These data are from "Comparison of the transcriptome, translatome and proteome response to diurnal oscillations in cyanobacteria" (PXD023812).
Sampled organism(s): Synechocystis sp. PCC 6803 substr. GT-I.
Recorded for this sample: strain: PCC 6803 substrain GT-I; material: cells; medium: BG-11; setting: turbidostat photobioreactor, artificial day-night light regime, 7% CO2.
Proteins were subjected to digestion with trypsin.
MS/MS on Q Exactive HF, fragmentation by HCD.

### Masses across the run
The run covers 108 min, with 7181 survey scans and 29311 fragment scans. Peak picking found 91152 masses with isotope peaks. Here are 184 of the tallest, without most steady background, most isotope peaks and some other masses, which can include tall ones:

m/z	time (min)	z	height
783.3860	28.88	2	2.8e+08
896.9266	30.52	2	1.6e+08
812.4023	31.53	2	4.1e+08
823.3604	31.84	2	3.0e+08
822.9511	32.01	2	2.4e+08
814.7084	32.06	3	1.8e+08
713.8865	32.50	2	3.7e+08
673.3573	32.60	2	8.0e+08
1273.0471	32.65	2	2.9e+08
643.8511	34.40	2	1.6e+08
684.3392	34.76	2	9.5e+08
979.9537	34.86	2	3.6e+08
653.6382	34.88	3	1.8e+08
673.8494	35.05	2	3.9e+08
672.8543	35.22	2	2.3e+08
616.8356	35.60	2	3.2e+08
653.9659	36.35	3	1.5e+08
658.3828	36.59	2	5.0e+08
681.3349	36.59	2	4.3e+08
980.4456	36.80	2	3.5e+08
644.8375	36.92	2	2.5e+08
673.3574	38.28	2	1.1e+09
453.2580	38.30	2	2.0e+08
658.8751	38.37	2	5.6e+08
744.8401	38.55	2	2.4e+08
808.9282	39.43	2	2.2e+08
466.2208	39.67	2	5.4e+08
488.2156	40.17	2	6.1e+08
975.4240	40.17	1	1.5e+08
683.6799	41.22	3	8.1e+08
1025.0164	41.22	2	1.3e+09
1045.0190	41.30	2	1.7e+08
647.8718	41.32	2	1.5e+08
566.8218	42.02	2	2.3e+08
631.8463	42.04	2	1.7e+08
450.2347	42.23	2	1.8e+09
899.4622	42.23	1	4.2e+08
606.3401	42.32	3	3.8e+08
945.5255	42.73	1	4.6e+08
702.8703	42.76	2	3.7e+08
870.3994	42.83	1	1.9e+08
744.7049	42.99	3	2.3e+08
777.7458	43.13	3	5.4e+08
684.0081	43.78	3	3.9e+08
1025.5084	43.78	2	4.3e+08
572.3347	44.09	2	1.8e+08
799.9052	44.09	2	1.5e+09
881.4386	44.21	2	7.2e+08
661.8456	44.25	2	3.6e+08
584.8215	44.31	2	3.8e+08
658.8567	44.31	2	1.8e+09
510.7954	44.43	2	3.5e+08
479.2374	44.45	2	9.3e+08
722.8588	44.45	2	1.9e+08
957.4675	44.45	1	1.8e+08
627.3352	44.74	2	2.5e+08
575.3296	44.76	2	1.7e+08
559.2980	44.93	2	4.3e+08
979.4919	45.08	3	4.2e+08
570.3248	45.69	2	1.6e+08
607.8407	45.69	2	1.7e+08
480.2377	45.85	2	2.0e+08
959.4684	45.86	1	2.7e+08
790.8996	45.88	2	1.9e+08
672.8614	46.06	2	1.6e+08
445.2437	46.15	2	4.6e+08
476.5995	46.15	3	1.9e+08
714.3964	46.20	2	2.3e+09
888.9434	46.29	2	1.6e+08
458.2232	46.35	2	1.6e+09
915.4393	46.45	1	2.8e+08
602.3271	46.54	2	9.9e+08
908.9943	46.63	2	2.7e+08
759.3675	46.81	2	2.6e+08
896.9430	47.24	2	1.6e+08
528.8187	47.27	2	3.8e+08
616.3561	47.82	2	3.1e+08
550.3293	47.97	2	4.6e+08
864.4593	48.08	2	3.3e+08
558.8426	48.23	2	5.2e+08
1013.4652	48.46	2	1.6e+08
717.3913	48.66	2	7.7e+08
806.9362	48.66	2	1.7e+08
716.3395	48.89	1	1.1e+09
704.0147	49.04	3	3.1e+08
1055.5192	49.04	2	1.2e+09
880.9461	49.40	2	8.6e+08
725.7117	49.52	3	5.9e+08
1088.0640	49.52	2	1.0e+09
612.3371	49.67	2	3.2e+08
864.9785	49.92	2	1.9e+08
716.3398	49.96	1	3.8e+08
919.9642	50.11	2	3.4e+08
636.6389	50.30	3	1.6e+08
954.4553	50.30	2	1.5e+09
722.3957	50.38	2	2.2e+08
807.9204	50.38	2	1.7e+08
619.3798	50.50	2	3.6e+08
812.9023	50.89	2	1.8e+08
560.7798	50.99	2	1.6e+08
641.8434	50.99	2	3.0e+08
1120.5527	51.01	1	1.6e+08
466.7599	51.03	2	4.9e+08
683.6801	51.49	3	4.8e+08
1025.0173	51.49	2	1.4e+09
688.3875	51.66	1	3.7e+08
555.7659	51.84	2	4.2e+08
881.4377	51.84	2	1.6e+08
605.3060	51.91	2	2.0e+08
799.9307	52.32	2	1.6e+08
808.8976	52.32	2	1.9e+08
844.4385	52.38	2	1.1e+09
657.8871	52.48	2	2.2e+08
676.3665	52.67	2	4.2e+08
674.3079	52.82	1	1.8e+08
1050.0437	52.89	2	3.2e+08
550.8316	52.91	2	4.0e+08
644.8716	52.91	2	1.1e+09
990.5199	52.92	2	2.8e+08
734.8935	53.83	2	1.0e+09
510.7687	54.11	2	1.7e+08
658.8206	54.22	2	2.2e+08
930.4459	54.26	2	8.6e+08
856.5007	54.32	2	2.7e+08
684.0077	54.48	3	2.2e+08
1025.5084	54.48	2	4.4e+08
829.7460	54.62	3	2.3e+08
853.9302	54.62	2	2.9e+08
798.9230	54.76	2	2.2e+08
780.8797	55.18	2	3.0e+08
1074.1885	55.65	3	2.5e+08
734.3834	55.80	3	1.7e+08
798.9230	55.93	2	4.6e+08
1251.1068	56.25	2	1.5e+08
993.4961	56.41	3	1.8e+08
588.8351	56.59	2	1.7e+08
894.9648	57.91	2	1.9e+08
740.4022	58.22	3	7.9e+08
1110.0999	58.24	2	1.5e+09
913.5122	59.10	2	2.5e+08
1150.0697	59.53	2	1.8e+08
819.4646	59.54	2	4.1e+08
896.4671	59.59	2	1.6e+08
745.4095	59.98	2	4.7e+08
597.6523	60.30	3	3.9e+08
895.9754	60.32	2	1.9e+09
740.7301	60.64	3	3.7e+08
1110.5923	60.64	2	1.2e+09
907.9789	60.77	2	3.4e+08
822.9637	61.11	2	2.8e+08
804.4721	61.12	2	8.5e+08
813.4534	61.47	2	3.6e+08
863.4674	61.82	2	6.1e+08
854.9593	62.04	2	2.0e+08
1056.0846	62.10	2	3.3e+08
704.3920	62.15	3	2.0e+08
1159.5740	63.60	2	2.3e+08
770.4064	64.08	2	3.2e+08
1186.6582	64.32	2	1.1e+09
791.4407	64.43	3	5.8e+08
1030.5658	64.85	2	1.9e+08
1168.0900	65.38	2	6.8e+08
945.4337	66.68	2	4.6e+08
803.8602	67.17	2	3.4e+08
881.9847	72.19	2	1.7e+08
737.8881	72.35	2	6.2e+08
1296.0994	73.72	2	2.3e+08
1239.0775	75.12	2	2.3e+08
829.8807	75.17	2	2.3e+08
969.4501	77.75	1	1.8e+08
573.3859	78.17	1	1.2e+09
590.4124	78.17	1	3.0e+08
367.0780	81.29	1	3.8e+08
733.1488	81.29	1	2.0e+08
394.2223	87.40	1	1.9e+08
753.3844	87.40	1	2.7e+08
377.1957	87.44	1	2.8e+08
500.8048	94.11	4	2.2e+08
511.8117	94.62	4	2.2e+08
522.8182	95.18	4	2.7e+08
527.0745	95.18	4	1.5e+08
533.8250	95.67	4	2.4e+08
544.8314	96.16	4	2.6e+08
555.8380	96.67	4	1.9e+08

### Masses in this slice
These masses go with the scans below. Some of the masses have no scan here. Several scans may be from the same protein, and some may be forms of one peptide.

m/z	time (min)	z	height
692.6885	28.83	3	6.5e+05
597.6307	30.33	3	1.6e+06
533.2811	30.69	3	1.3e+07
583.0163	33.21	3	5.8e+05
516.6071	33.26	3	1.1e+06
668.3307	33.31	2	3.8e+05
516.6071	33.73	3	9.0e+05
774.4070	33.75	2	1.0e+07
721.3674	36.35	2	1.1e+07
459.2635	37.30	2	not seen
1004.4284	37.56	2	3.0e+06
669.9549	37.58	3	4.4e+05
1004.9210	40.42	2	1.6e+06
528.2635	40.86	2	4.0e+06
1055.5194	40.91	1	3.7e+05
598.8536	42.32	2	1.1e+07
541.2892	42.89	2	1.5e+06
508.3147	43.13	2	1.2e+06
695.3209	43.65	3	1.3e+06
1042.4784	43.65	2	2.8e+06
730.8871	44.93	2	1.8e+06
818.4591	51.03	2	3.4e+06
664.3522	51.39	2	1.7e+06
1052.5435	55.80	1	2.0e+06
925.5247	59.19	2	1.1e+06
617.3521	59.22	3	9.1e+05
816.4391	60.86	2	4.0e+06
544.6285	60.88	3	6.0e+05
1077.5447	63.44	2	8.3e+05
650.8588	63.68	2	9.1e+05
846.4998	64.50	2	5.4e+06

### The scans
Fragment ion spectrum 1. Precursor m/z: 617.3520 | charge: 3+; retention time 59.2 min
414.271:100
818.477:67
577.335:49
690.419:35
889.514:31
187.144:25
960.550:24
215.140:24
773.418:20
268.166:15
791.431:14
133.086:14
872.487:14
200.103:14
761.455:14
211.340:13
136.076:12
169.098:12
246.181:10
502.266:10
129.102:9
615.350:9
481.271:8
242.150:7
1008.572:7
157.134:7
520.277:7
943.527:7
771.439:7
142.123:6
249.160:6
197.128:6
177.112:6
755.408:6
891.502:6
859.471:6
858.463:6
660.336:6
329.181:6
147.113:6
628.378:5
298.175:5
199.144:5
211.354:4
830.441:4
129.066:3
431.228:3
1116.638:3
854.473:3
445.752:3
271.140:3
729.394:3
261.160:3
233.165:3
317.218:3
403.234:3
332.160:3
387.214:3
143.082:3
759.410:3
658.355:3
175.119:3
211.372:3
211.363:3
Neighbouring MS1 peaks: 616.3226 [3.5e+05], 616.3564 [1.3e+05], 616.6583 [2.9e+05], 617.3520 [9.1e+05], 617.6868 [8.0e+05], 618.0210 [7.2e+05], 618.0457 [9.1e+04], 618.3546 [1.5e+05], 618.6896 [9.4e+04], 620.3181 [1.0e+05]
Peaks accounted for:
147.113,y1 +K
246.181,y2 +V
317.218,y3 +A
414.271,y4 +P
577.335,y5 +Y
690.419,y6 +L
761.455,y7 +A
818.477,y8 +G
889.514,y9 +A
960.550,y10 +A
1116.638,y12 +GV
215.140,b2 +LT
520.277,b5 +FGT
791.431,b8 +ITG
129.102,y1-H2O
197.128,b2-H2O
502.266,b5-H2O
615.350,b6-H2O
773.418,b8-H2O
872.487,b9-H2O
943.527,b10-H2O
187.144,a2
129.066,internal AG
143.082,internal AA
169.098,internal PA
200.103,internal AAG
242.150,internal VAA
268.166,internal PAV
271.140,internal AAGA
329.181,internal TGVA
332.160,internal YPA
431.228,internal YPAV
136.076,immonium Y
Suggested sequence: LTFGTITGVAAGALYPAVK (0.99)
Source protein: Cytochrome b6-f complex iron-sulfur subunit 2 (petC2, P26290)

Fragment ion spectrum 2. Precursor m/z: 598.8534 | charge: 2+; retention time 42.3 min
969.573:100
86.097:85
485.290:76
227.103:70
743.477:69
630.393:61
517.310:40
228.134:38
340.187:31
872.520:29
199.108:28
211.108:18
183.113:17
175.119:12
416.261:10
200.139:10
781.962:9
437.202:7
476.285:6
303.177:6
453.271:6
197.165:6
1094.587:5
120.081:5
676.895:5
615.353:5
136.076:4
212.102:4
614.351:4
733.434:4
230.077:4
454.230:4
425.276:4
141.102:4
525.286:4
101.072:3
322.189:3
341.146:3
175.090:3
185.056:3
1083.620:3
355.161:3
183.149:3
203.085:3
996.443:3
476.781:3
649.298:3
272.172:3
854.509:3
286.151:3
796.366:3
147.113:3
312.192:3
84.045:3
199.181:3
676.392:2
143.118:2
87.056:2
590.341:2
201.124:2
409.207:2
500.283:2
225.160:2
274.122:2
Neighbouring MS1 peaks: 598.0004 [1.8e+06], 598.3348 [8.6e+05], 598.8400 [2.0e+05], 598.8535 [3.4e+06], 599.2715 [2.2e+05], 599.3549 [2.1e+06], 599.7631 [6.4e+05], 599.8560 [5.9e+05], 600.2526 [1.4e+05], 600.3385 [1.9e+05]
Peaks accounted for:
175.119,y1 +R
303.177,y2 +Q
416.261,y3 +L
517.310,y4 +T
630.393,y5 +I
743.477,y6 +I
872.520,y7 +E
969.573,y8 +P
485.290,y8²⁺
1083.620,y9 +N
228.134,b2 +IN
454.230,b4 +PE
286.151,y2-NH3
500.283,y4-NH3
854.509,y7-H2O
476.285,y8-H2O²⁺
476.781,y8-NH3²⁺
211.108,b2-NH3
437.202,b4-NH3
200.139,a2
590.341,precursor-NH3²⁺
199.108,internal PE-CO
212.102,internal NP
227.103,internal PE
340.187,internal PEI
341.146,internal NPE
453.271,internal PEII
84.045,immonium E-H2O
86.097,immonium L/I
87.056,immonium N
101.072,immonium Q
Suggested sequence: INPEIITLQR (0.99)
Source protein: Ferredoxin-dependent glutamate synthase 2 (gltS, P55038)

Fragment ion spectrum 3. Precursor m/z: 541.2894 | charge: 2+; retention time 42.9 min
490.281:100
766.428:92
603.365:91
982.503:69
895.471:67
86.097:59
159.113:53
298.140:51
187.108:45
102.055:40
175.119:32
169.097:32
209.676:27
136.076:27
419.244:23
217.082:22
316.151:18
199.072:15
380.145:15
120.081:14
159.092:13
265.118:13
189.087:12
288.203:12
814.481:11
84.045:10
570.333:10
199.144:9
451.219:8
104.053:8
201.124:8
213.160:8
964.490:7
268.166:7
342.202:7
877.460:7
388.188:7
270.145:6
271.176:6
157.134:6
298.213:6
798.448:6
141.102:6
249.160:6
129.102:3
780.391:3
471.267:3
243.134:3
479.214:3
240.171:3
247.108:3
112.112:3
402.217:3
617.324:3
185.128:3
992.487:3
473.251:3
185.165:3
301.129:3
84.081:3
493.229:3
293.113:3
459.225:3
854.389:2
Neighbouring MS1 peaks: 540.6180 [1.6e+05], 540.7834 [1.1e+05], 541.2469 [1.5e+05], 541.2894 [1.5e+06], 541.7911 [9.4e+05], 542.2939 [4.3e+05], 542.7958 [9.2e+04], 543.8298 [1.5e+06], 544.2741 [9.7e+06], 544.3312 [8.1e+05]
Peaks accounted for:
175.119,y1 +R
288.203,y2 +L
419.244,y3 +M
490.281,y4 +A
603.365,y5 +I
766.428,y6 +Y
895.471,y7 +E
982.503,y8 +S
187.108,b2 +VS
316.151,b3 +E
479.214,b4 +Y
271.176,y2-NH3
402.217,y3-NH3
473.251,y4-NH3
877.460,y7-H2O
964.490,y8-H2O
169.097,b2-H2O
298.140,b3-H2O
159.113,a2
451.219,a4
157.134,internal IA-CO
185.128,internal IA
189.087,internal SE-CO
199.072,internal SE-H2O
217.082,internal SE
265.118,internal EY-CO
293.113,internal EY
380.145,internal SEY
493.229,internal SEYI
84.045,immonium E-H2O
86.097,immonium L/I
102.055,immonium E
104.053,immonium M
136.076,immonium Y
Suggested sequence: VSEYIAMLR (0.99)
Source protein: Ferredoxin-dependent glutamate synthase 2 (gltS, P55038)

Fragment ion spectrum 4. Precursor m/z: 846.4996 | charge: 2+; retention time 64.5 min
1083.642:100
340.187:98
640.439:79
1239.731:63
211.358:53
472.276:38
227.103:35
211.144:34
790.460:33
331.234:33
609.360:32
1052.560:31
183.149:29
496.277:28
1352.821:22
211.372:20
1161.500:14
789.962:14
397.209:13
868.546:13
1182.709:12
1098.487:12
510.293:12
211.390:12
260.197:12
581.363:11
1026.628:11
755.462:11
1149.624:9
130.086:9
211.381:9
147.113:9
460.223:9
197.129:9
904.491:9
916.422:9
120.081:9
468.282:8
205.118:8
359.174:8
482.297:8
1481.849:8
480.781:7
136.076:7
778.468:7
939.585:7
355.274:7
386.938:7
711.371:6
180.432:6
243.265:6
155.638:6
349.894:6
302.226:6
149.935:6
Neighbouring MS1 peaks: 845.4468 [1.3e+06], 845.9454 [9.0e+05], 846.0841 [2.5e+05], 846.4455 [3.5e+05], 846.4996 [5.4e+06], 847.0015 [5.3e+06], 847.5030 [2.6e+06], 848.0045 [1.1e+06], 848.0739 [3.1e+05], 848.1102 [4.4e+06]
Peaks accounted for:
147.113,y1 +K
260.197,y2 +L
331.234,y3 +A
640.439,y6 +PLV
755.462,y7 +D
868.546,y8 +L
939.585,y9 +A
1026.628,y10 +S
1083.642,y11 +G
1182.709,y12 +V
1239.731,y13 +G
1352.821,y14 +L
1481.849,y15 +E
789.962,y16²⁺ +P
211.144,b2 +LP
340.187,b3 +E
510.293,b5 +LG
609.360,b6 +V
1052.560,b11
1149.624,b12 +P
130.086,y1-NH3
183.149,a2
482.297,a5
581.363,a6
227.103,internal PE
397.209,internal PELG
496.277,internal PELGV
Suggested sequence: LPELGVGSALDPLVALK (0.99)
Source protein: Nuclease SbcCD subunit D (sbcD, Q55661)

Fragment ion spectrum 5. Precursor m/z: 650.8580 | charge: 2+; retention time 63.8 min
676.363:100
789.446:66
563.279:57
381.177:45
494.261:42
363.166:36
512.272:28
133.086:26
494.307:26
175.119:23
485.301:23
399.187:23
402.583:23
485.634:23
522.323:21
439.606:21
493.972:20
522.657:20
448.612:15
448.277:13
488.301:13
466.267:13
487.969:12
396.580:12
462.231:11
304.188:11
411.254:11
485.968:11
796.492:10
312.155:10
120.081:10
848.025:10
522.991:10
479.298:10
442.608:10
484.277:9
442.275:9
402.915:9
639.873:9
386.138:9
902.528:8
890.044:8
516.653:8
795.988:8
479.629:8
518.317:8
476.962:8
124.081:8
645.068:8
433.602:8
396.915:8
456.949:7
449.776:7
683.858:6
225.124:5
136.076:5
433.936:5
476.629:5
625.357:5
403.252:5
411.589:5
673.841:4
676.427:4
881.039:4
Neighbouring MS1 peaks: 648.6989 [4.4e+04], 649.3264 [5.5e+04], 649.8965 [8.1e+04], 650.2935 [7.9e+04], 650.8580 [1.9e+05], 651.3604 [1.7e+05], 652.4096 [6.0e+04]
Peaks accounted for:
175.119,y1 +R
462.231,y4 +TAD
563.279,y5 +T
676.363,y6 +I
789.446,y7 +I
902.528,y8 +L
225.124,b2 +[Gln->pyro-Glu]-QL
312.155,b3 +S
399.187,b4 +S
512.272,b5 +L
625.357,b6 +I
381.177,b4-H2O
494.261,b5-H2O
484.277,a5
Suggested sequence: [Gln->pyro-Glu]-QLSSLIITTADR (0.99)
Source protein: Methylenetetrahydrofolate--tRNA-(uracil-5-)-methyltransferase TrmFO (trmFO, Q55692)

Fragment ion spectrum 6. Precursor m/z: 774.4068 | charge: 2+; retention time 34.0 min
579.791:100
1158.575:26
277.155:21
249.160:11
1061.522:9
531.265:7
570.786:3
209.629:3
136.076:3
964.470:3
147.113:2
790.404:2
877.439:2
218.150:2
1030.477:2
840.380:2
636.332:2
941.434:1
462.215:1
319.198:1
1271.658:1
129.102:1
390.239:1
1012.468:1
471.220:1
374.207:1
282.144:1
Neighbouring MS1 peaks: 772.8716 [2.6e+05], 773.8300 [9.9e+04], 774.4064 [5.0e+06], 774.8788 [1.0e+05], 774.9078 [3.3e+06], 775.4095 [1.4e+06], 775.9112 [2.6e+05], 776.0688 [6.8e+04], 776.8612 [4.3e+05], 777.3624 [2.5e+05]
Peaks accounted for:
147.113,y1 +K
218.150,y2 +A
319.198,y3 +T
790.404,y10
877.439,y11 +S
964.470,y12 +S
1061.522,y13 +P
531.265,y13²⁺
1158.575,y14 +P
579.791,y14²⁺
1271.658,y15 +I
636.332,y15²⁺
277.155,b2 +YL
390.239,b3 +I
129.102,y1-H2O
570.786,y14-H2O²⁺
249.160,a2
282.144,internal PPS
136.076,immonium Y
Suggested sequence: YLIPPSSGGSGGGVTAK (0.99)
Source protein: Cytochrome b6-f complex iron-sulfur subunit 2 (petC2, P26290)

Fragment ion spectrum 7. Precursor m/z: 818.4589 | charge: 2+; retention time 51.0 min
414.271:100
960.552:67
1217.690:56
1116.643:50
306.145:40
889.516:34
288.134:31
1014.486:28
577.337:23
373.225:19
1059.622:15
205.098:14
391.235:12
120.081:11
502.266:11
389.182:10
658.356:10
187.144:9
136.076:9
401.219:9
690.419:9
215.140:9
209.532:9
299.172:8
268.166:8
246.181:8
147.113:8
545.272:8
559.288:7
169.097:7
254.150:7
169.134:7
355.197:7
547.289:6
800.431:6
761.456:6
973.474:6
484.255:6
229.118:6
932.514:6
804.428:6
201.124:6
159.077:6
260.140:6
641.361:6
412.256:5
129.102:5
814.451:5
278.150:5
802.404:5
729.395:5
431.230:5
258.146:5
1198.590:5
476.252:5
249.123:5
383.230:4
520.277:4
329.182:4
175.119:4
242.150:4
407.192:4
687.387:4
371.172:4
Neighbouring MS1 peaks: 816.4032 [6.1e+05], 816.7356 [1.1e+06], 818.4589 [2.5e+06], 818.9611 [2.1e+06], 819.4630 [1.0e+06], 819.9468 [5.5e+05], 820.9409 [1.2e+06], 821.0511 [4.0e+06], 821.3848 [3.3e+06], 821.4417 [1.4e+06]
Against scan 1, this peptide measures about 214.13 Da lighter. Shared peaks include that scan's y2, y4, y5, y6, y7, y9, y10 and y12. Moved by the same mass: that scan's b5 to 306.145 (b3 here).
Peaks accounted for:
147.113,y1 +K
246.181,y2 +V
414.271,y4 +PA
577.337,y5 +Y
690.419,y6 +L
761.456,y7 +A
889.516,y9 +AG
960.552,y10 +A
1059.622,y11 +V
1116.643,y12 +G
1217.690,y13 +T
205.098,b2 +FG
306.145,b3 +T
520.277,b5 +IT
129.102,y1-H2O
288.134,b3-H2O
401.219,b4-H2O
502.266,b5-H2O
559.288,b6-H2O
658.356,b7-H2O
729.395,b8-H2O
800.431,b9-H2O
278.150,a3
159.077,internal GT
169.097,internal PA
187.144,internal TI-CO
215.140,internal TI
242.150,internal VAA
258.146,internal TGV
268.166,internal PAV
299.172,internal GVAA
329.182,internal TGVA
431.230,internal YPAV
120.081,immonium F
136.076,immonium Y
Suggested sequence: FGTITGVAAGALYPAVK (0.99)
Source protein: Cytochrome b6-f complex iron-sulfur subunit 2 (petC2, P26290)

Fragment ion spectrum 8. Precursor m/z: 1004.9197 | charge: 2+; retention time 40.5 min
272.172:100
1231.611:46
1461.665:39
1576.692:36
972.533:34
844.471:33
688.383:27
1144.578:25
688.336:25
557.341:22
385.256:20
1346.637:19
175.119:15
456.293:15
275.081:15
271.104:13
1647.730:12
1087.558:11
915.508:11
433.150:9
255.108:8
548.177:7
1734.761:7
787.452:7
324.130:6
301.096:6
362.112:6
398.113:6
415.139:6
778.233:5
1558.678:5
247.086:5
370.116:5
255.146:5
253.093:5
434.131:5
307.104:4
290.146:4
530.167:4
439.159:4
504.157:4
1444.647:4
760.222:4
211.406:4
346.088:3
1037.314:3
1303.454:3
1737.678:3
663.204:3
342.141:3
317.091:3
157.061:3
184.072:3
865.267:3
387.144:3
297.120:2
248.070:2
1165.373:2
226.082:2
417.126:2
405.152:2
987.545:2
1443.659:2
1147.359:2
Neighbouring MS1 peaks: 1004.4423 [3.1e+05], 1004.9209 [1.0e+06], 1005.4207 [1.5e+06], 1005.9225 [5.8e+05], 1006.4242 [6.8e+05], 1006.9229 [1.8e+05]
Peaks accounted for:
175.119,y1 +R
272.172,y2 +P
385.256,y3 +I
456.293,y4 +A
557.341,y5 +T
688.383,y6 +M
787.452,y7 +V
844.471,y8 +G
915.508,y9 +A
972.533,y10 +G
1087.558,y11 +D
1144.578,y12 +G
1231.611,y13 +S
1346.637,y14 +D
1461.665,y15 +N[Deamidated]
1576.692,y16 +D
1647.730,y17 +A
1734.761,y18 +S
275.081,b3 +GGC[Carbamidomethyl]
362.112,b4 +S
433.150,b5 +A
548.177,b6 +D
663.204,b7 +N[Deamidated]
778.233,b8 +D
865.267,b9 +S
1037.314,b11 +GD
1165.373,b13 +GA
1737.678,b19
255.146,y2-NH3
1443.659,y15-H2O
1444.647,y15-NH3
1558.678,y16-H2O
415.139,b5-H2O
530.167,b6-H2O
760.222,b8-H2O
1147.359,b13-H2O
1303.454,b15-H2O
247.086,a3
405.152,a5
248.070,internal C[Carbamidomethyl]S
346.088,internal DN[Deamidated]D
417.126,internal ADN[Deamidated]D
434.131,internal C[Carbamidomethyl]SAD
Suggested sequence: GGC[Carbamidomethyl]SADN[Deamidated]DSGDGAGVMTAIPR (0.99)
Source protein: Ferredoxin-dependent glutamate synthase 2 (gltS, P55038)

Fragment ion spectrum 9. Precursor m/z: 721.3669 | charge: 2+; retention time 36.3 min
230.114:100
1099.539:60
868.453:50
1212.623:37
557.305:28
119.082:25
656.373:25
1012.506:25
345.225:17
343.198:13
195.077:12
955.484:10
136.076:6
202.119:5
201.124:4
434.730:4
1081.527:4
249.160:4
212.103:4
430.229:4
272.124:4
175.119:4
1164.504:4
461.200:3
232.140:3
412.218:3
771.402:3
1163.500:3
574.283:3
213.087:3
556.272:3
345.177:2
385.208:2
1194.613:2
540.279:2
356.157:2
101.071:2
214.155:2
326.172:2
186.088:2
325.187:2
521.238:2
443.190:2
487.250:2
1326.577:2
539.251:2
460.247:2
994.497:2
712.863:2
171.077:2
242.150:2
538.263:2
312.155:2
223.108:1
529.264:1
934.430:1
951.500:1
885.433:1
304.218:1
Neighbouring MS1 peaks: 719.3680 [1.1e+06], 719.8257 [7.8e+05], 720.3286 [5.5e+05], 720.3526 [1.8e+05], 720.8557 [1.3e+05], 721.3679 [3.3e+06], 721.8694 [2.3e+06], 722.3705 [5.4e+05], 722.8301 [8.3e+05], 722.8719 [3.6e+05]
Peaks accounted for:
175.119,y1 +R
232.140,y2 +G
345.225,y3 +L
460.247,y4 +D
557.305,y5 +P
656.373,y6 +V
771.402,y7 +D
868.453,y8 +P
434.730,y8²⁺
955.484,y9 +S
1012.506,y10 +G
1099.539,y11 +S
1212.623,y12 +I
230.114,b2 +TQ
343.198,b3 +I
430.229,b4 +S
487.250,b5 +G
574.283,b6 +S
885.433,b9 +PDV
540.279,y5-NH3
994.497,y10-H2O
1081.527,y11-H2O
1194.613,y12-H2O
212.103,b2-H2O
213.087,b2-NH3
325.187,b3-H2O
326.172,b3-NH3
412.218,b4-H2O
556.272,b6-H2O
202.119,a2
201.124,internal IS
214.155,internal QI-CO
242.150,internal QI
312.155,internal PDV
345.177,internal ISGS
101.071,immonium Q
Suggested sequence: TQISGSPDVPDLGR (0.99)
Source protein: Cytochrome b6-f complex iron-sulfur subunit 2 (petC2, P26290)

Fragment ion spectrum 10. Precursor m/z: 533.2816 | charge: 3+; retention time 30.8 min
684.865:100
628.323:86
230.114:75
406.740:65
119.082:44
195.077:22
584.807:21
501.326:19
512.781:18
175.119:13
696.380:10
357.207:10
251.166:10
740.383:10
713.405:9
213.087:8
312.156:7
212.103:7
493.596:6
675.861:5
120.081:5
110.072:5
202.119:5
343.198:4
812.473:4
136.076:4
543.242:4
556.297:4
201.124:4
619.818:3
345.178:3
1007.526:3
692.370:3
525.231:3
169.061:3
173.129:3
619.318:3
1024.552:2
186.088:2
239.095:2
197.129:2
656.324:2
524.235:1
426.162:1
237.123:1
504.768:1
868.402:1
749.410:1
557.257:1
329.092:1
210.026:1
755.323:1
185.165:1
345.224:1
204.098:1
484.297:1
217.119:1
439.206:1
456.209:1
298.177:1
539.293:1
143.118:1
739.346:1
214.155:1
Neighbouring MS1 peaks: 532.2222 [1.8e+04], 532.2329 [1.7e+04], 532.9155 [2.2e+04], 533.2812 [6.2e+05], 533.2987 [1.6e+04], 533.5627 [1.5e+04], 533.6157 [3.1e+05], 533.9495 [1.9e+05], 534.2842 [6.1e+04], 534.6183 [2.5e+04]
Relative to scan 9, this peptide measures about 156.10 Da heavier. The peaks in common include scan 9's b2, b3 and y1. Moved by the same mass, divided by the ion's charge: scan 9's y3 to 501.326 (y4 here), y5 to 713.405 (y6 here), y6 to 812.473 (y7 here), y8 to 1024.552 (y9 here), y8²⁺ to 512.781 (y9²⁺ here).
Peaks accounted for:
175.119,y1 +R
501.326,y4 +LGR
251.166,y4²⁺
713.405,y6 +PD
357.207,y6²⁺
812.473,y7 +V
406.740,y7²⁺
1024.552,y9 +PD
512.781,y9²⁺
556.297,y10²⁺ +S
584.807,y11²⁺ +G
628.323,y12²⁺ +S
684.865,y13²⁺ +I
230.114,b2 +TQ
343.198,b3 +I
484.297,y4-NH3
696.380,y6-NH3
1007.526,y9-NH3
619.318,y12-H2O²⁺
675.861,y13-H2O²⁺
740.383,y14-NH3²⁺
212.103,b2-H2O
213.087,b2-NH3
557.257,b6-NH3
868.402,b9-NH3
202.119,a2
173.129,internal IS-CO
197.129,internal VP
201.124,internal IS
312.156,internal PDV
345.178,internal ISGS
524.235,internal PDVPD
539.293,internal PDLGR
619.818,y12-H2O²⁺ iso1
Suggested sequence: TQISGSPDVPDLGRR (0.99)
Source protein: Cytochrome b6-f complex iron-sulfur subunit 2 (petC2, P26290)

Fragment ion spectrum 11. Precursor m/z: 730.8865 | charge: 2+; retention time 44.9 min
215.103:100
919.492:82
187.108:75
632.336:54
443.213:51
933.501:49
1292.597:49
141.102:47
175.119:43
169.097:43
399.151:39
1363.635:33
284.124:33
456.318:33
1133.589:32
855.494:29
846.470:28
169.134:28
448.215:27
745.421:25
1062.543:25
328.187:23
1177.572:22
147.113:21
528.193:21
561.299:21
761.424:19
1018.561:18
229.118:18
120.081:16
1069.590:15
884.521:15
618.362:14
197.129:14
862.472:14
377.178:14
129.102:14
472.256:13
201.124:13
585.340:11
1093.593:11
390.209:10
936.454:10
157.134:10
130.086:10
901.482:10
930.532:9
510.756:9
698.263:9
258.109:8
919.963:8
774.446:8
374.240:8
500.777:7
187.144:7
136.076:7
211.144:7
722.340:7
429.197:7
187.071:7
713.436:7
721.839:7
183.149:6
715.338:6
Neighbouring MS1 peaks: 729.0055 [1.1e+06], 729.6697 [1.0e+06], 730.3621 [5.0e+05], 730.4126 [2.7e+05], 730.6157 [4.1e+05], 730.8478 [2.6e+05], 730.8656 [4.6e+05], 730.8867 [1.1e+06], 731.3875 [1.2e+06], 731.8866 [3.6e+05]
Peaks accounted for:
147.113,y1 +K
456.318,y4 +PLV
761.424,y7 +GM[Oxidation]T
862.472,y8 +T
919.492,y9 +G
1018.561,y10 +V
1133.589,y11 +D
215.103,b2 +DV
328.187,b3 +I
443.213,b4 +D
129.102,y1-H2O
130.086,y1-NH3
855.494,y9-CH4SO
901.482,y9-H2O
500.777,y10-H2O²⁺
1069.590,y11-CH4SO
187.108,a2
Suggested sequence: DVIDVGTGM[Oxidation]TPLVK (0.99)
Source protein: Threonine synthase (thrC, P73711)

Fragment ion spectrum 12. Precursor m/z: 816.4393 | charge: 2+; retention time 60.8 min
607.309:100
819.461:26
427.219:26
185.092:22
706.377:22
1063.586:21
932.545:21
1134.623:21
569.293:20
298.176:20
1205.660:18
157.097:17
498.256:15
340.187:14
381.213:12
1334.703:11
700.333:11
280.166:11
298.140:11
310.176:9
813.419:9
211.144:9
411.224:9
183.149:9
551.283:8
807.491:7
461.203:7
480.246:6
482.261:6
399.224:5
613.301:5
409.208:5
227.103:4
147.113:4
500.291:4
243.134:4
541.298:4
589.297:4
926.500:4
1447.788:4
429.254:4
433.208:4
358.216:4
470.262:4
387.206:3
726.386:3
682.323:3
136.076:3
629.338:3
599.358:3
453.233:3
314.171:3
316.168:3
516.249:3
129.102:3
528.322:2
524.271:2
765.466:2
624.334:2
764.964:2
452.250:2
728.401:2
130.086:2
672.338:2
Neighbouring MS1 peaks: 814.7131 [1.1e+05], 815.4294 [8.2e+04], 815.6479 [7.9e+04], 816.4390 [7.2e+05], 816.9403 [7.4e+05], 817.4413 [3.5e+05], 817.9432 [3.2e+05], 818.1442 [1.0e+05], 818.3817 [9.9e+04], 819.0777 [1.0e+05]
Peaks accounted for:
147.113,y1 +K
310.176,y2 +Y
381.213,y3 +A
607.309,y5 +PE
706.377,y6 +V
819.461,y7 +L
932.545,y8 +I
1063.586,y9 +M
1134.623,y10 +A
1205.660,y11 +A
1334.703,y12 +E
1447.788,y13 +L
185.092,b2 +SP
298.176,b3 +L
427.219,b4 +E
498.256,b5 +A
569.293,b6 +A
700.333,b7 +M
813.419,b8 +I
926.500,b9 +L
129.102,y1-H2O
130.086,y1-NH3
589.297,y5-H2O
280.166,b3-H2O
409.208,b4-H2O
480.246,b5-H2O
551.283,b6-H2O
682.323,b7-H2O
157.097,a2
399.224,a4
470.262,a5
541.298,a6
672.338,a7
183.149,internal PL-CO
211.144,internal PL
227.103,internal PE
243.134,internal LE
298.140,internal PEA
314.171,internal LEA
316.168,internal AMI
340.187,internal PLE
358.216,internal MIL
387.206,internal AAMI
411.224,internal PLEA
429.254,internal AMIL
461.203,internal PEAY
482.261,internal PLEAA
613.301,internal PLEAAM
136.076,immonium Y
Suggested sequence: SPLEAAMILVPEAYK (0.99)
Source protein: Ferredoxin-dependent glutamate synthase 2 (gltS, P55038)

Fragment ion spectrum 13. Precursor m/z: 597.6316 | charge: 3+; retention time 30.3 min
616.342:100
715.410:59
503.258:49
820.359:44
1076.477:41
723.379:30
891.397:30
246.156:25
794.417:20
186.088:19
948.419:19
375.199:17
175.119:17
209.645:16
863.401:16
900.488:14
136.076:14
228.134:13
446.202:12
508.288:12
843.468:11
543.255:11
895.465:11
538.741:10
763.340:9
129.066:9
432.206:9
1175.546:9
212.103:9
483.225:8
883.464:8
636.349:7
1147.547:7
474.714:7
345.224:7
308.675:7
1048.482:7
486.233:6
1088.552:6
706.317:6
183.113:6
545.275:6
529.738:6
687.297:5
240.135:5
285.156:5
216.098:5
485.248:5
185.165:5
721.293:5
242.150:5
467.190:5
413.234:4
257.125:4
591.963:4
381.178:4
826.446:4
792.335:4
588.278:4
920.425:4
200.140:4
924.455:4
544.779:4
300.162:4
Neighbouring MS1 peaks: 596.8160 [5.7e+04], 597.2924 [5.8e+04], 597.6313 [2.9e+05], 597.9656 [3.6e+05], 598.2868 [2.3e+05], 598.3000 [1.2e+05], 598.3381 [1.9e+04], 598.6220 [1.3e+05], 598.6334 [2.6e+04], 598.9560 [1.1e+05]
Peaks accounted for:
175.119,y1 +R
246.156,y2 +A
375.199,y3 +E
503.258,y4 +Q
616.342,y5 +L
308.675,y5²⁺
715.410,y6 +V
843.468,y7 +Q
900.488,y8 +G
543.255,b5
706.317,b6 +Y
763.340,b7 +G
820.359,b8 +G
891.397,b9 +A
446.202,b9²⁺
948.419,b10 +G
474.714,b10²⁺
1076.477,b11 +Q
538.741,b11²⁺
1175.546,b12 +V
588.278,b12²⁺
485.248,y4-H2O
486.233,y4-NH3
300.162,y5-NH3²⁺
826.446,y7-NH3
413.234,y7-H2O²⁺
883.464,y8-NH3
529.738,b11-H2O²⁺
863.401,a9
920.425,a10
1048.482,a11
1147.547,a12
129.066,internal GA
186.088,internal GQ
242.150,internal LQ
257.125,internal AGQ
285.156,internal GQV
136.076,immonium Y
Suggested sequence: VDRGDYGGAGQVLQEAR (0.99)
Source protein: Slr7060 protein (slr7060, Q6ZED8)
Probable second peptide in the scan: LNTDENPNTASQYGIR, 3+, precursor 598.29. Ions: b2 228.134, y3 345.224, y4 508.288, y5 636.349, b6 687.297, y6 723.379, y7 794.417, y8 895.465

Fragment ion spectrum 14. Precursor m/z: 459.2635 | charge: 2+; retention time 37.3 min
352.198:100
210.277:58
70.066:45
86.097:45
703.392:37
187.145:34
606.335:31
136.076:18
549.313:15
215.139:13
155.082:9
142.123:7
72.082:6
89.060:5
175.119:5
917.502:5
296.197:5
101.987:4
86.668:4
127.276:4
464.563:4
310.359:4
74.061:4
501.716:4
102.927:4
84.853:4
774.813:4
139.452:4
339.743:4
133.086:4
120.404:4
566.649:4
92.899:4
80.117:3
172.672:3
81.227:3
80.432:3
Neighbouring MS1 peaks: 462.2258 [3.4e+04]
Peaks accounted for:
175.119,y1 +R
549.313,y4 +FNL
606.335,y5 +G
703.392,y6 +P
352.198,y6²⁺
215.139,b2 +LT
187.145,a2
155.082,internal PG
70.066,immonium P
74.061,immonium T
86.097,immonium L/I
Suggested sequence: LTPGFNLR (0.95)
Source protein: Slr7060 protein (slr7060, Q6ZED8)

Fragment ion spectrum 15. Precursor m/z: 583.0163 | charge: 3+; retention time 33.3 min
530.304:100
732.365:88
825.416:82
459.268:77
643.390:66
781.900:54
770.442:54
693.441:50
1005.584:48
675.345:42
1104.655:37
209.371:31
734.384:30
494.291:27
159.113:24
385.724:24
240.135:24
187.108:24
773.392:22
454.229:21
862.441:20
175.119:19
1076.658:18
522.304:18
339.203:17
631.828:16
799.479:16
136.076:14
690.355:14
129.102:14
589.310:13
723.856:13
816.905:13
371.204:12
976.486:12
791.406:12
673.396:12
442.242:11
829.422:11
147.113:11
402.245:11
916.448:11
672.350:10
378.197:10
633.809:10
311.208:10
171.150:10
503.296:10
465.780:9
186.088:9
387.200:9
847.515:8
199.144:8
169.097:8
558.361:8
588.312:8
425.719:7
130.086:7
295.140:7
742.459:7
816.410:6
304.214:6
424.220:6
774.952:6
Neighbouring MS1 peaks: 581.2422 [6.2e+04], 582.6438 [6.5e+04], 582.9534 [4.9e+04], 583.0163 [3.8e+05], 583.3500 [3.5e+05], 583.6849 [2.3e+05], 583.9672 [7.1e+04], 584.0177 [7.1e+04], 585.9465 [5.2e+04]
Peaks accounted for:
175.119,y1 +R
402.245,y4 +GAV
459.268,y5 +G
530.304,y6 +A
643.390,y7 +I
742.459,y8 +V
799.479,y9 +G
774.952,y17²⁺
199.144,b2 +VV
693.441,b7
847.515,b9 +PG
1005.584,b11 +TG
503.296,b11²⁺
1104.655,b12 +V
673.396,b15²⁺ +IAG
442.242,y5-NH3
465.780,b10-H2O²⁺
494.291,b11-H2O²⁺
171.150,a2
1076.658,a12
186.088,internal AGG
240.135,internal PAA
Suggested sequence: VVVRPAAPGTGVIAGGAVR (0.99)
Source protein: Small ribosomal subunit protein uS5 (rpsE, P73304)

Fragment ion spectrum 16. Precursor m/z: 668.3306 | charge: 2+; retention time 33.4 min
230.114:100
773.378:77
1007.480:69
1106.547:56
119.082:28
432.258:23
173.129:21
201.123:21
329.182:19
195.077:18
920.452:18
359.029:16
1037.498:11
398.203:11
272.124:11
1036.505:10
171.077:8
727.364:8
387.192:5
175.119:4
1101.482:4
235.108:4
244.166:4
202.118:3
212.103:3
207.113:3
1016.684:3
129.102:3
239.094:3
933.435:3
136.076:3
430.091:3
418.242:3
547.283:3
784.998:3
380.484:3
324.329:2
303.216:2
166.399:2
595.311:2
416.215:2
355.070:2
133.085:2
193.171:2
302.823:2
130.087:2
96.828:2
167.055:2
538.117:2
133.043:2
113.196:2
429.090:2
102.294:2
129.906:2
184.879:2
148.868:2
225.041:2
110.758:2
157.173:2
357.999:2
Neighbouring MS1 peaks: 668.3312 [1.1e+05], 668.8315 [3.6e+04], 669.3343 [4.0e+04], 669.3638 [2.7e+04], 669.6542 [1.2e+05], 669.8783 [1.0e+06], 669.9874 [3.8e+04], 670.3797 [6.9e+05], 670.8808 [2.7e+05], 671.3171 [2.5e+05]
Peaks accounted for:
175.119,y1 +R
432.258,y4 +GTV
547.283,y5 +D
773.378,y7 +PE
387.192,y7²⁺
920.452,y8 +F
1007.480,y9 +S
1106.547,y10 +V
230.114,b2 +TQ
329.182,b3 +V
416.215,b4 +S
212.103,b2-H2O
398.203,b4-H2O
202.118,a2
173.129,internal TV-CO
201.123,internal TV
207.113,internal SF-CO
235.108,internal SF
Suggested sequence: TQVSFPEDGTVR (0.99)
Source protein: Histidinol dehydrogenase homolog (slr0682, P72946)

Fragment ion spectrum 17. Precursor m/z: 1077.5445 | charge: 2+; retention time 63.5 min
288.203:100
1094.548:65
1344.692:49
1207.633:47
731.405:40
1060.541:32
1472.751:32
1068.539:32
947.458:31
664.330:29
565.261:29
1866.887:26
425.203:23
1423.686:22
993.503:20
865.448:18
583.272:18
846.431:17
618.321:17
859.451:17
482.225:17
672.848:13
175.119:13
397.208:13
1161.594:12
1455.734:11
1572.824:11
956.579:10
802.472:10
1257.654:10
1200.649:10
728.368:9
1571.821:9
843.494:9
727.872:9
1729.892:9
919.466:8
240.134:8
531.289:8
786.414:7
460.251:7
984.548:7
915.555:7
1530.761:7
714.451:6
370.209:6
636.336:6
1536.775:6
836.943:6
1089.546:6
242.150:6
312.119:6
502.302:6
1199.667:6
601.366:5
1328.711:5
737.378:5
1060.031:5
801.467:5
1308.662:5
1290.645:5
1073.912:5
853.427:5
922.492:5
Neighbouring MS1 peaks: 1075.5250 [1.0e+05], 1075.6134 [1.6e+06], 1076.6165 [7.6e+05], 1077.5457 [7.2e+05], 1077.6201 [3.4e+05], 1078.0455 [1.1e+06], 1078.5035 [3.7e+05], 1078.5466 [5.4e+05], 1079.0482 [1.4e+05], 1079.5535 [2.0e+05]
Peaks accounted for: nothing assigned
Suggested sequence: no reliable match

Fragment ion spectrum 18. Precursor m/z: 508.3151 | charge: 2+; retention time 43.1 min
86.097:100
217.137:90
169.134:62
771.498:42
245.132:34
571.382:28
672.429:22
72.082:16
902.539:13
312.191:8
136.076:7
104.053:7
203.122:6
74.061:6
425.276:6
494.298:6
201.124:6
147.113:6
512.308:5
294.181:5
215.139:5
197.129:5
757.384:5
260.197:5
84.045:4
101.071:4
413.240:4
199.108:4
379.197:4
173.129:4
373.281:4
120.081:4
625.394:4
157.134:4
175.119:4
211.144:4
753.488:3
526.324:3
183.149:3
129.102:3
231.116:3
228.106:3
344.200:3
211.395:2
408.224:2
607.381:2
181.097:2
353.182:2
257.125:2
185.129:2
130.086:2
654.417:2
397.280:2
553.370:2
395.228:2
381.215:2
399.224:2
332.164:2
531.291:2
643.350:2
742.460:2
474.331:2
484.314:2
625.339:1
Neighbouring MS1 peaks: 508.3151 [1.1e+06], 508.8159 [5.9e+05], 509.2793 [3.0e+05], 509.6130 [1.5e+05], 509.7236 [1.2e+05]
Peaks accounted for:
147.113,y1 +K
260.197,y2 +I
373.281,y3 +L
474.331,y4 +T
571.382,y5 +P
672.429,y6 +T
771.498,y7 +V
902.539,y8 +M
245.132,b2 +IM
344.200,b3 +V
643.350,b6 +TPT
129.102,y1-H2O
130.086,y1-NH3
553.370,y5-H2O
654.417,y6-H2O
753.488,y7-H2O
625.339,b6-H2O
217.137,a2
173.129,internal VT-CO
181.097,internal TP-H2O
197.129,internal TL-H2O
199.108,internal TP
201.124,internal VT
203.122,internal MV-CO
215.139,internal TL
231.116,internal MV
294.181,internal PTL-H2O
312.191,internal PTL
332.164,internal MVT
399.224,internal VTPT
413.240,internal TPTL
425.276,internal PTLI
72.082,immonium V
74.061,immonium T
86.097,immonium L/I
104.053,immonium M
Suggested sequence: IMVTPTLIK (0.99)
Source protein: Circadian clock protein KaiB3 (kaiB3, Q55819)

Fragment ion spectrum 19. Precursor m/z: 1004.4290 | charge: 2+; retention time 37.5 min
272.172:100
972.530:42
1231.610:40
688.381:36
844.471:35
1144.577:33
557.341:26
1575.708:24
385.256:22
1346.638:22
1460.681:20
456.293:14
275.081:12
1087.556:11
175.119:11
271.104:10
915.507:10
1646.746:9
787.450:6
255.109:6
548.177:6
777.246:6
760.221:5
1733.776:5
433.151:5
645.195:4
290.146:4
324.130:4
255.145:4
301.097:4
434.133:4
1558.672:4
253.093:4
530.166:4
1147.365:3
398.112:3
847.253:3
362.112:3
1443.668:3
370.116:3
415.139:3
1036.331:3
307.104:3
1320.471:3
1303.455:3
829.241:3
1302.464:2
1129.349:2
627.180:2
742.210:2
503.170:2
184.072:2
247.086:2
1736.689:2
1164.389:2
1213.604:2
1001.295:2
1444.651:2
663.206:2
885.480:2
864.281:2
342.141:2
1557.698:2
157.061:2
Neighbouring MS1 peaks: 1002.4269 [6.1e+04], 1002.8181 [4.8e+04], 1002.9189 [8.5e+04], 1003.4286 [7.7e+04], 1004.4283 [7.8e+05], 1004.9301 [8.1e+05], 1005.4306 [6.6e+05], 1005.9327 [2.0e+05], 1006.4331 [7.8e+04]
Relative to scan 8, the neutral mass is about 0.98 Da lighter. Recurring here: that scan's y7, y8, y9, y10, y11, y12, y13 and y14. Shifted by that mass: that scan's b8 to 777.246, b9 to 864.281, b11 to 1036.331, b13 to 1164.389, b19 to 1736.689.
Peaks accounted for:
175.119,y1 +R
272.172,y2 +P
385.256,y3 +I
456.293,y4 +A
557.341,y5 +T
688.381,y6 +M
787.450,y7 +V
844.471,y8 +G
915.507,y9 +A
972.530,y10 +G
1087.556,y11 +D
1144.577,y12 +G
1231.610,y13 +S
1346.638,y14 +D
1460.681,y15 +N
1575.708,y16 +D
1646.746,y17 +A
1733.776,y18 +S
275.081,b3 +GGC[Carbamidomethyl]
362.112,b4 +S
433.151,b5 +A
548.177,b6 +D
777.246,b8 +ND
864.281,b9 +S
1036.331,b11 +GD
1164.389,b13 +GA
1320.471,b15 +GV
1736.689,b19
255.145,y2-NH3
1213.604,y13-H2O
1557.698,y16-H2O
1558.672,y16-NH3
415.139,b5-H2O
530.166,b6-H2O
645.195,b7-NH3
760.221,b8-NH3
847.253,b9-NH3
1147.365,b13-NH3
1302.464,b15-H2O
1303.455,b15-NH3
247.086,a3
434.133,internal C[Carbamidomethyl]SAD
Suggested sequence: GGC[Carbamidomethyl]SADNDSGDGAGVMTAIPR (0.99)
Source protein: Ferredoxin-dependent glutamate synthase 2 (gltS, P55038)

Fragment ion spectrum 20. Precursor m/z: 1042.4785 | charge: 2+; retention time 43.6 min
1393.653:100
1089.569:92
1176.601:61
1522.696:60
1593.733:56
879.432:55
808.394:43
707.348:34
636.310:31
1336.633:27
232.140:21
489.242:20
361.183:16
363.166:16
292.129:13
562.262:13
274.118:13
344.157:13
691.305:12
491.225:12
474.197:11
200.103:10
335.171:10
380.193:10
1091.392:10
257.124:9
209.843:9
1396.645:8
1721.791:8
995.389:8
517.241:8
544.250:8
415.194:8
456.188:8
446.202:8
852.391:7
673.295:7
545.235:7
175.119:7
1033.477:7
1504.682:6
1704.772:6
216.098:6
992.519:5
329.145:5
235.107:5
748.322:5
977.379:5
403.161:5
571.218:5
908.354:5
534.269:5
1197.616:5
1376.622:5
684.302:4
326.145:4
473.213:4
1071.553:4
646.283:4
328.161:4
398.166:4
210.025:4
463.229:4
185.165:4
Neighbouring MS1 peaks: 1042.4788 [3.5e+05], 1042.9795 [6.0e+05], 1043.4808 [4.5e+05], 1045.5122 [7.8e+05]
Peaks accounted for:
175.119,y1 +R
232.140,y2 +G
361.183,y3 +E
489.242,y4 +Q
636.310,y5 +F
707.348,y6 +A
808.394,y7 +T
879.432,y8 +A
992.519,y9 +I
1089.569,y10 +P
1176.601,y11 +S
1336.633,y12 +C[Carbamidomethyl]
1393.653,y13 +G
1522.696,y14 +E
1593.733,y15 +A
1721.791,y16 +Q
235.107,b2 +FS
292.129,b3 +G
363.166,b4 +A
491.225,b5 +Q
562.262,b6 +A
691.305,b7 +E
748.322,b8 +G
908.354,b9 +C[Carbamidomethyl]
995.389,b10 +S
344.157,y3-NH3
1071.553,y10-H2O
1376.622,y13-NH3
1504.682,y14-H2O
1704.772,y16-NH3
852.391,y16-H2O²⁺
274.118,b3-H2O
473.213,b5-H2O
474.197,b5-NH3
544.250,b6-H2O
545.235,b6-NH3
673.295,b7-H2O
977.379,b10-H2O
335.171,a4
463.229,a5
534.269,a6
1033.477,precursor-H2O²⁺
200.103,internal AQ
216.098,internal SGA
257.124,internal GAQ
328.161,internal GAQA
329.145,internal QAE
Suggested sequence: FSGAQAEGC[Carbamidomethyl]SPIATAFQEGR (0.99)
Source protein: Threonine synthase (thrC, P73711)

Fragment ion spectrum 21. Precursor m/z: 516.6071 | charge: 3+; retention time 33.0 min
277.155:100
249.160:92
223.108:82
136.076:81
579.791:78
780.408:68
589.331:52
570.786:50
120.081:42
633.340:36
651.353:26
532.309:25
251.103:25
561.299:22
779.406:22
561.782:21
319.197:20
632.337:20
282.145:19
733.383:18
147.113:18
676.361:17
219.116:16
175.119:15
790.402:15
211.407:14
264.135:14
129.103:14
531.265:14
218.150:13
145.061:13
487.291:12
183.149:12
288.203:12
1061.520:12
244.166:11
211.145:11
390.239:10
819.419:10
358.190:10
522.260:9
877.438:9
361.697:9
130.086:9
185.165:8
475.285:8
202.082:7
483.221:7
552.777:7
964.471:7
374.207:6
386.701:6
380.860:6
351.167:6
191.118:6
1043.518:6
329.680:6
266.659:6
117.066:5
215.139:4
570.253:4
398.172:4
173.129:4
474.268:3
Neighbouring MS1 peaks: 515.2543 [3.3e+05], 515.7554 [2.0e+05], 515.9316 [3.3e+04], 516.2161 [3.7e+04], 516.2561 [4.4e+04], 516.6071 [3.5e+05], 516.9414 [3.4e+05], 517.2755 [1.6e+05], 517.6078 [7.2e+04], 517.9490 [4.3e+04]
Same neutral mass as scan 6, in a different charge state. Shared peaks include that scan's y2, y3, y10, y11, y12, y13, y13²⁺ and y14²⁺.
Peaks accounted for:
147.113,y1 +K
218.150,y2 +A
319.197,y3 +T
475.285,y5 +GV
532.309,y6 +G
266.659,y6²⁺
589.331,y7 +G
676.361,y8 +S
733.383,y9 +G
790.402,y10 +G
877.438,y11 +S
964.471,y12 +S
1061.520,y13 +P
531.265,y13²⁺
579.791,y14²⁺ +P
277.155,b2 +YL
390.239,b3 +I
487.291,b4 +P
129.103,y1-H2O
130.086,y1-NH3
329.680,y8-H2O²⁺
358.190,y9-H2O²⁺
386.701,y10-H2O²⁺
1043.518,y13-H2O
522.260,y13-H2O²⁺
570.786,y14-H2O²⁺
249.160,a2
117.066,internal SG-CO
145.061,internal SG
183.149,internal IP-CO
202.082,internal SGG
211.145,internal IP
264.135,internal PPS-H2O
282.145,internal PPS
483.221,internal PPSSGG
136.076,immonium Y
Suggested sequence: YLIPPSSGGSGGGVTAK (0.99)
Source protein: Cytochrome b6-f complex iron-sulfur subunit 2 (petC2, P26290)
Probable second peptide in the scan: SYFASGELR, 2+, precursor 515.25. Ions: y1 175.119, b2 251.103, y2 288.203, b3 398.172, y4 474.268, y5 561.299, y6 632.337, y7 779.406

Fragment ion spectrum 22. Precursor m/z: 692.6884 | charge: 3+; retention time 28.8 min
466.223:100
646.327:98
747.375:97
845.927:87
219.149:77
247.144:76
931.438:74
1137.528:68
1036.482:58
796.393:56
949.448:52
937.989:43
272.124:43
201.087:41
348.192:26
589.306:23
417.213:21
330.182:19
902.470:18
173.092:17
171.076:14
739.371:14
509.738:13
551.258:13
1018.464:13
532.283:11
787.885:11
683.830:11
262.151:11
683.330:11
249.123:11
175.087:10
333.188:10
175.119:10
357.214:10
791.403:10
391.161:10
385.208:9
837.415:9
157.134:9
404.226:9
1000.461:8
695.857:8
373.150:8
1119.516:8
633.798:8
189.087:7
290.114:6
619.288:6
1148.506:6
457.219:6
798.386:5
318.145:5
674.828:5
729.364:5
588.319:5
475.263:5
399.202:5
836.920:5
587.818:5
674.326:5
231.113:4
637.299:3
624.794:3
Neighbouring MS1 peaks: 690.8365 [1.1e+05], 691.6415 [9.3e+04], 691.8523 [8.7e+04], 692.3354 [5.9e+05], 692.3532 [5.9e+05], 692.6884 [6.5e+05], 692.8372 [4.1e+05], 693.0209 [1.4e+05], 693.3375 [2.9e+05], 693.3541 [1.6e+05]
Peaks accounted for:
175.119,y1 +R
262.151,y2 +S
791.403,y8
587.818,y11²⁺ +RNL
695.857,y13²⁺ +TD
739.371,y14²⁺ +S
796.393,y15²⁺ +N
845.927,y16²⁺ +V
902.470,y17²⁺ +I
937.989,y18²⁺ +A
201.087,b2 +AE
272.124,b3 +A
385.208,b4 +I
787.885,y15-NH3²⁺
836.920,y16-H2O²⁺
837.415,y16-NH3²⁺
173.092,a2
357.214,a4
588.319,y11²⁺ iso1
Suggested sequence: AEAIVNSTDRNLSNSGALSR picked at isotope +1 (0.99)
Source protein: Slr7060 protein (slr7060, Q6ZED8)

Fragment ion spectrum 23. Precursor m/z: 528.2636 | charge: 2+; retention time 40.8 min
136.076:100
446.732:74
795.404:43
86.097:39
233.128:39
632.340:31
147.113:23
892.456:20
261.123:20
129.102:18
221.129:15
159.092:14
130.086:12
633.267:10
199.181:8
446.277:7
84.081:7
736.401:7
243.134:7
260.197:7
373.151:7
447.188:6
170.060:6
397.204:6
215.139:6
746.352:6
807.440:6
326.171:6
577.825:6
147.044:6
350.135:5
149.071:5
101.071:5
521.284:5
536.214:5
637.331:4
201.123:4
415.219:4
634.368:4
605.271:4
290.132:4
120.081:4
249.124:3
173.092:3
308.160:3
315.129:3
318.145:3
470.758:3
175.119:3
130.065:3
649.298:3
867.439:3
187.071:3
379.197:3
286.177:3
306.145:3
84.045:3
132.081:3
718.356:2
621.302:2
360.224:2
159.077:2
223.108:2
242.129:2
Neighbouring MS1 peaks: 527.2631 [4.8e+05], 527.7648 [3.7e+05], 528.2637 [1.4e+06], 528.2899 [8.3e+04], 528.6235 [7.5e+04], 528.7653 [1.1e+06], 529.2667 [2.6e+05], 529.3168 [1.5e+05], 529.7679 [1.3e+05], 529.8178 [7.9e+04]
Peaks accounted for:
147.113,y1 +K
260.197,y2 +I
446.277,y3 +W
632.340,y5 +GE
795.404,y6 +Y
892.456,y7 +P
446.732,y7²⁺
261.123,b2 +YP
129.102,y1-H2O
130.086,y1-NH3
308.160,y5-NH3²⁺
233.128,a2
159.077,internal GE-CO
187.071,internal GE
318.145,internal PYG
350.135,internal YGE
373.151,internal GEW
447.188,internal PYGE
536.214,internal YGEW
633.267,internal PYGEW
746.352,internal PYGEWI
84.045,immonium E-H2O
84.081,immonium K-NH3
86.097,immonium L/I
136.076,immonium Y
159.092,immonium W
Suggested sequence: YPYGEWIK (0.99)
Source protein: Ferredoxin-dependent glutamate synthase 2 (gltS, P55038)

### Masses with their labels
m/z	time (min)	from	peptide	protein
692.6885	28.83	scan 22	AEAIVNSTDRNLSNSGALSR picked at isotope +1	Slr7060 protein (Q6ZED8)
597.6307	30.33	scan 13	VDRGDYGGAGQVLQEAR	Slr7060 protein (Q6ZED8)
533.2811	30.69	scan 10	TQISGSPDVPDLGRR	petC2
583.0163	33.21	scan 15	VVVRPAAPGTGVIAGGAVR	rpsE
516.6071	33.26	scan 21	YLIPPSSGGSGGGVTAK	petC2
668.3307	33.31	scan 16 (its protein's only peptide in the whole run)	TQVSFPEDGTVR	slr0682 (rests on one peptide)
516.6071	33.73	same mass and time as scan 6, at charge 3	YLIPPSSGGSGGGVTAK	petC2
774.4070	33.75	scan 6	YLIPPSSGGSGGGVTAK	petC2
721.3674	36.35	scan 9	TQISGSPDVPDLGR	petC2
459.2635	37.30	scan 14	LTPGFNLR	Slr7060 protein (Q6ZED8)
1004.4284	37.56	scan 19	GGC[Carbamidomethyl]SADNDSGDGAGVMTAIPR	gltS
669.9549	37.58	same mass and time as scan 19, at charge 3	GGC[Carbamidomethyl]SADNDSGDGAGVMTAIPR	gltS
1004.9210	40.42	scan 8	GGC[Carbamidomethyl]SADN[Deamidated]DSGDGAGVMTAIPR	gltS
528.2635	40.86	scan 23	YPYGEWIK	gltS
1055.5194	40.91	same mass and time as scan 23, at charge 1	YPYGEWIK	gltS
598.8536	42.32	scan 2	INPEIITLQR	gltS
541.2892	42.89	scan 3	VSEYIAMLR	gltS
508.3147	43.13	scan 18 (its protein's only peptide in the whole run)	IMVTPTLIK	kaiB3 (rests on one peptide)
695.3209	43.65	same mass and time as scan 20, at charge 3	FSGAQAEGC[Carbamidomethyl]SPIATAFQEGR	thrC
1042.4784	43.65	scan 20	FSGAQAEGC[Carbamidomethyl]SPIATAFQEGR	thrC
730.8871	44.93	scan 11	DVIDVGTGM[Oxidation]TPLVK	thrC
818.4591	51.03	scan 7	FGTITGVAAGALYPAVK	petC2
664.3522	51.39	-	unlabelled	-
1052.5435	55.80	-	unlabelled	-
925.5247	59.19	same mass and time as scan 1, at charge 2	LTFGTITGVAAGALYPAVK	petC2
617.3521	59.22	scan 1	LTFGTITGVAAGALYPAVK	petC2
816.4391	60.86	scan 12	SPLEAAMILVPEAYK	gltS
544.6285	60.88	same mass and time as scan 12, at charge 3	SPLEAAMILVPEAYK	gltS
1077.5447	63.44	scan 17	unlabelled	-
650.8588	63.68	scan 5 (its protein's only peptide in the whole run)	[Gln->pyro-Glu]-QLSSLIITTADR	trmFO (rests on one peptide)
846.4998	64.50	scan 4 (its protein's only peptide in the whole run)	LPELGVGSALDPLVALK	sbcD (rests on one peptide)

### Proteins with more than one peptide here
- Scans 1, 6, 7, 9, 10 and 21: 5 peptides of Cytochrome b6-f complex iron-sulfur subunit 2 (petC2, P26290). These scans cover residues 2-16 and 22-57 of its 180 residues.
- Scans 2, 3, 8, 12, 19 and 23: 5 peptides of Ferredoxin-dependent glutamate synthase 2 (gltS, P55038). These scans cover residues 68-88, 323-337, 449-456, 1020-1028 and 1478-1487 of its 1556 residues.
- Scans 11 and 20: 2 peptides of Threonine synthase (thrC, P73711). These scans cover residues 80-93 and 276-295 of its 433 residues.
- Scans 13, 14 and 22: 3 peptides of Slr7060 protein (slr7060, Q6ZED8). These scans cover residues 343-359, 432-451 and 478-485 of its 588 residues.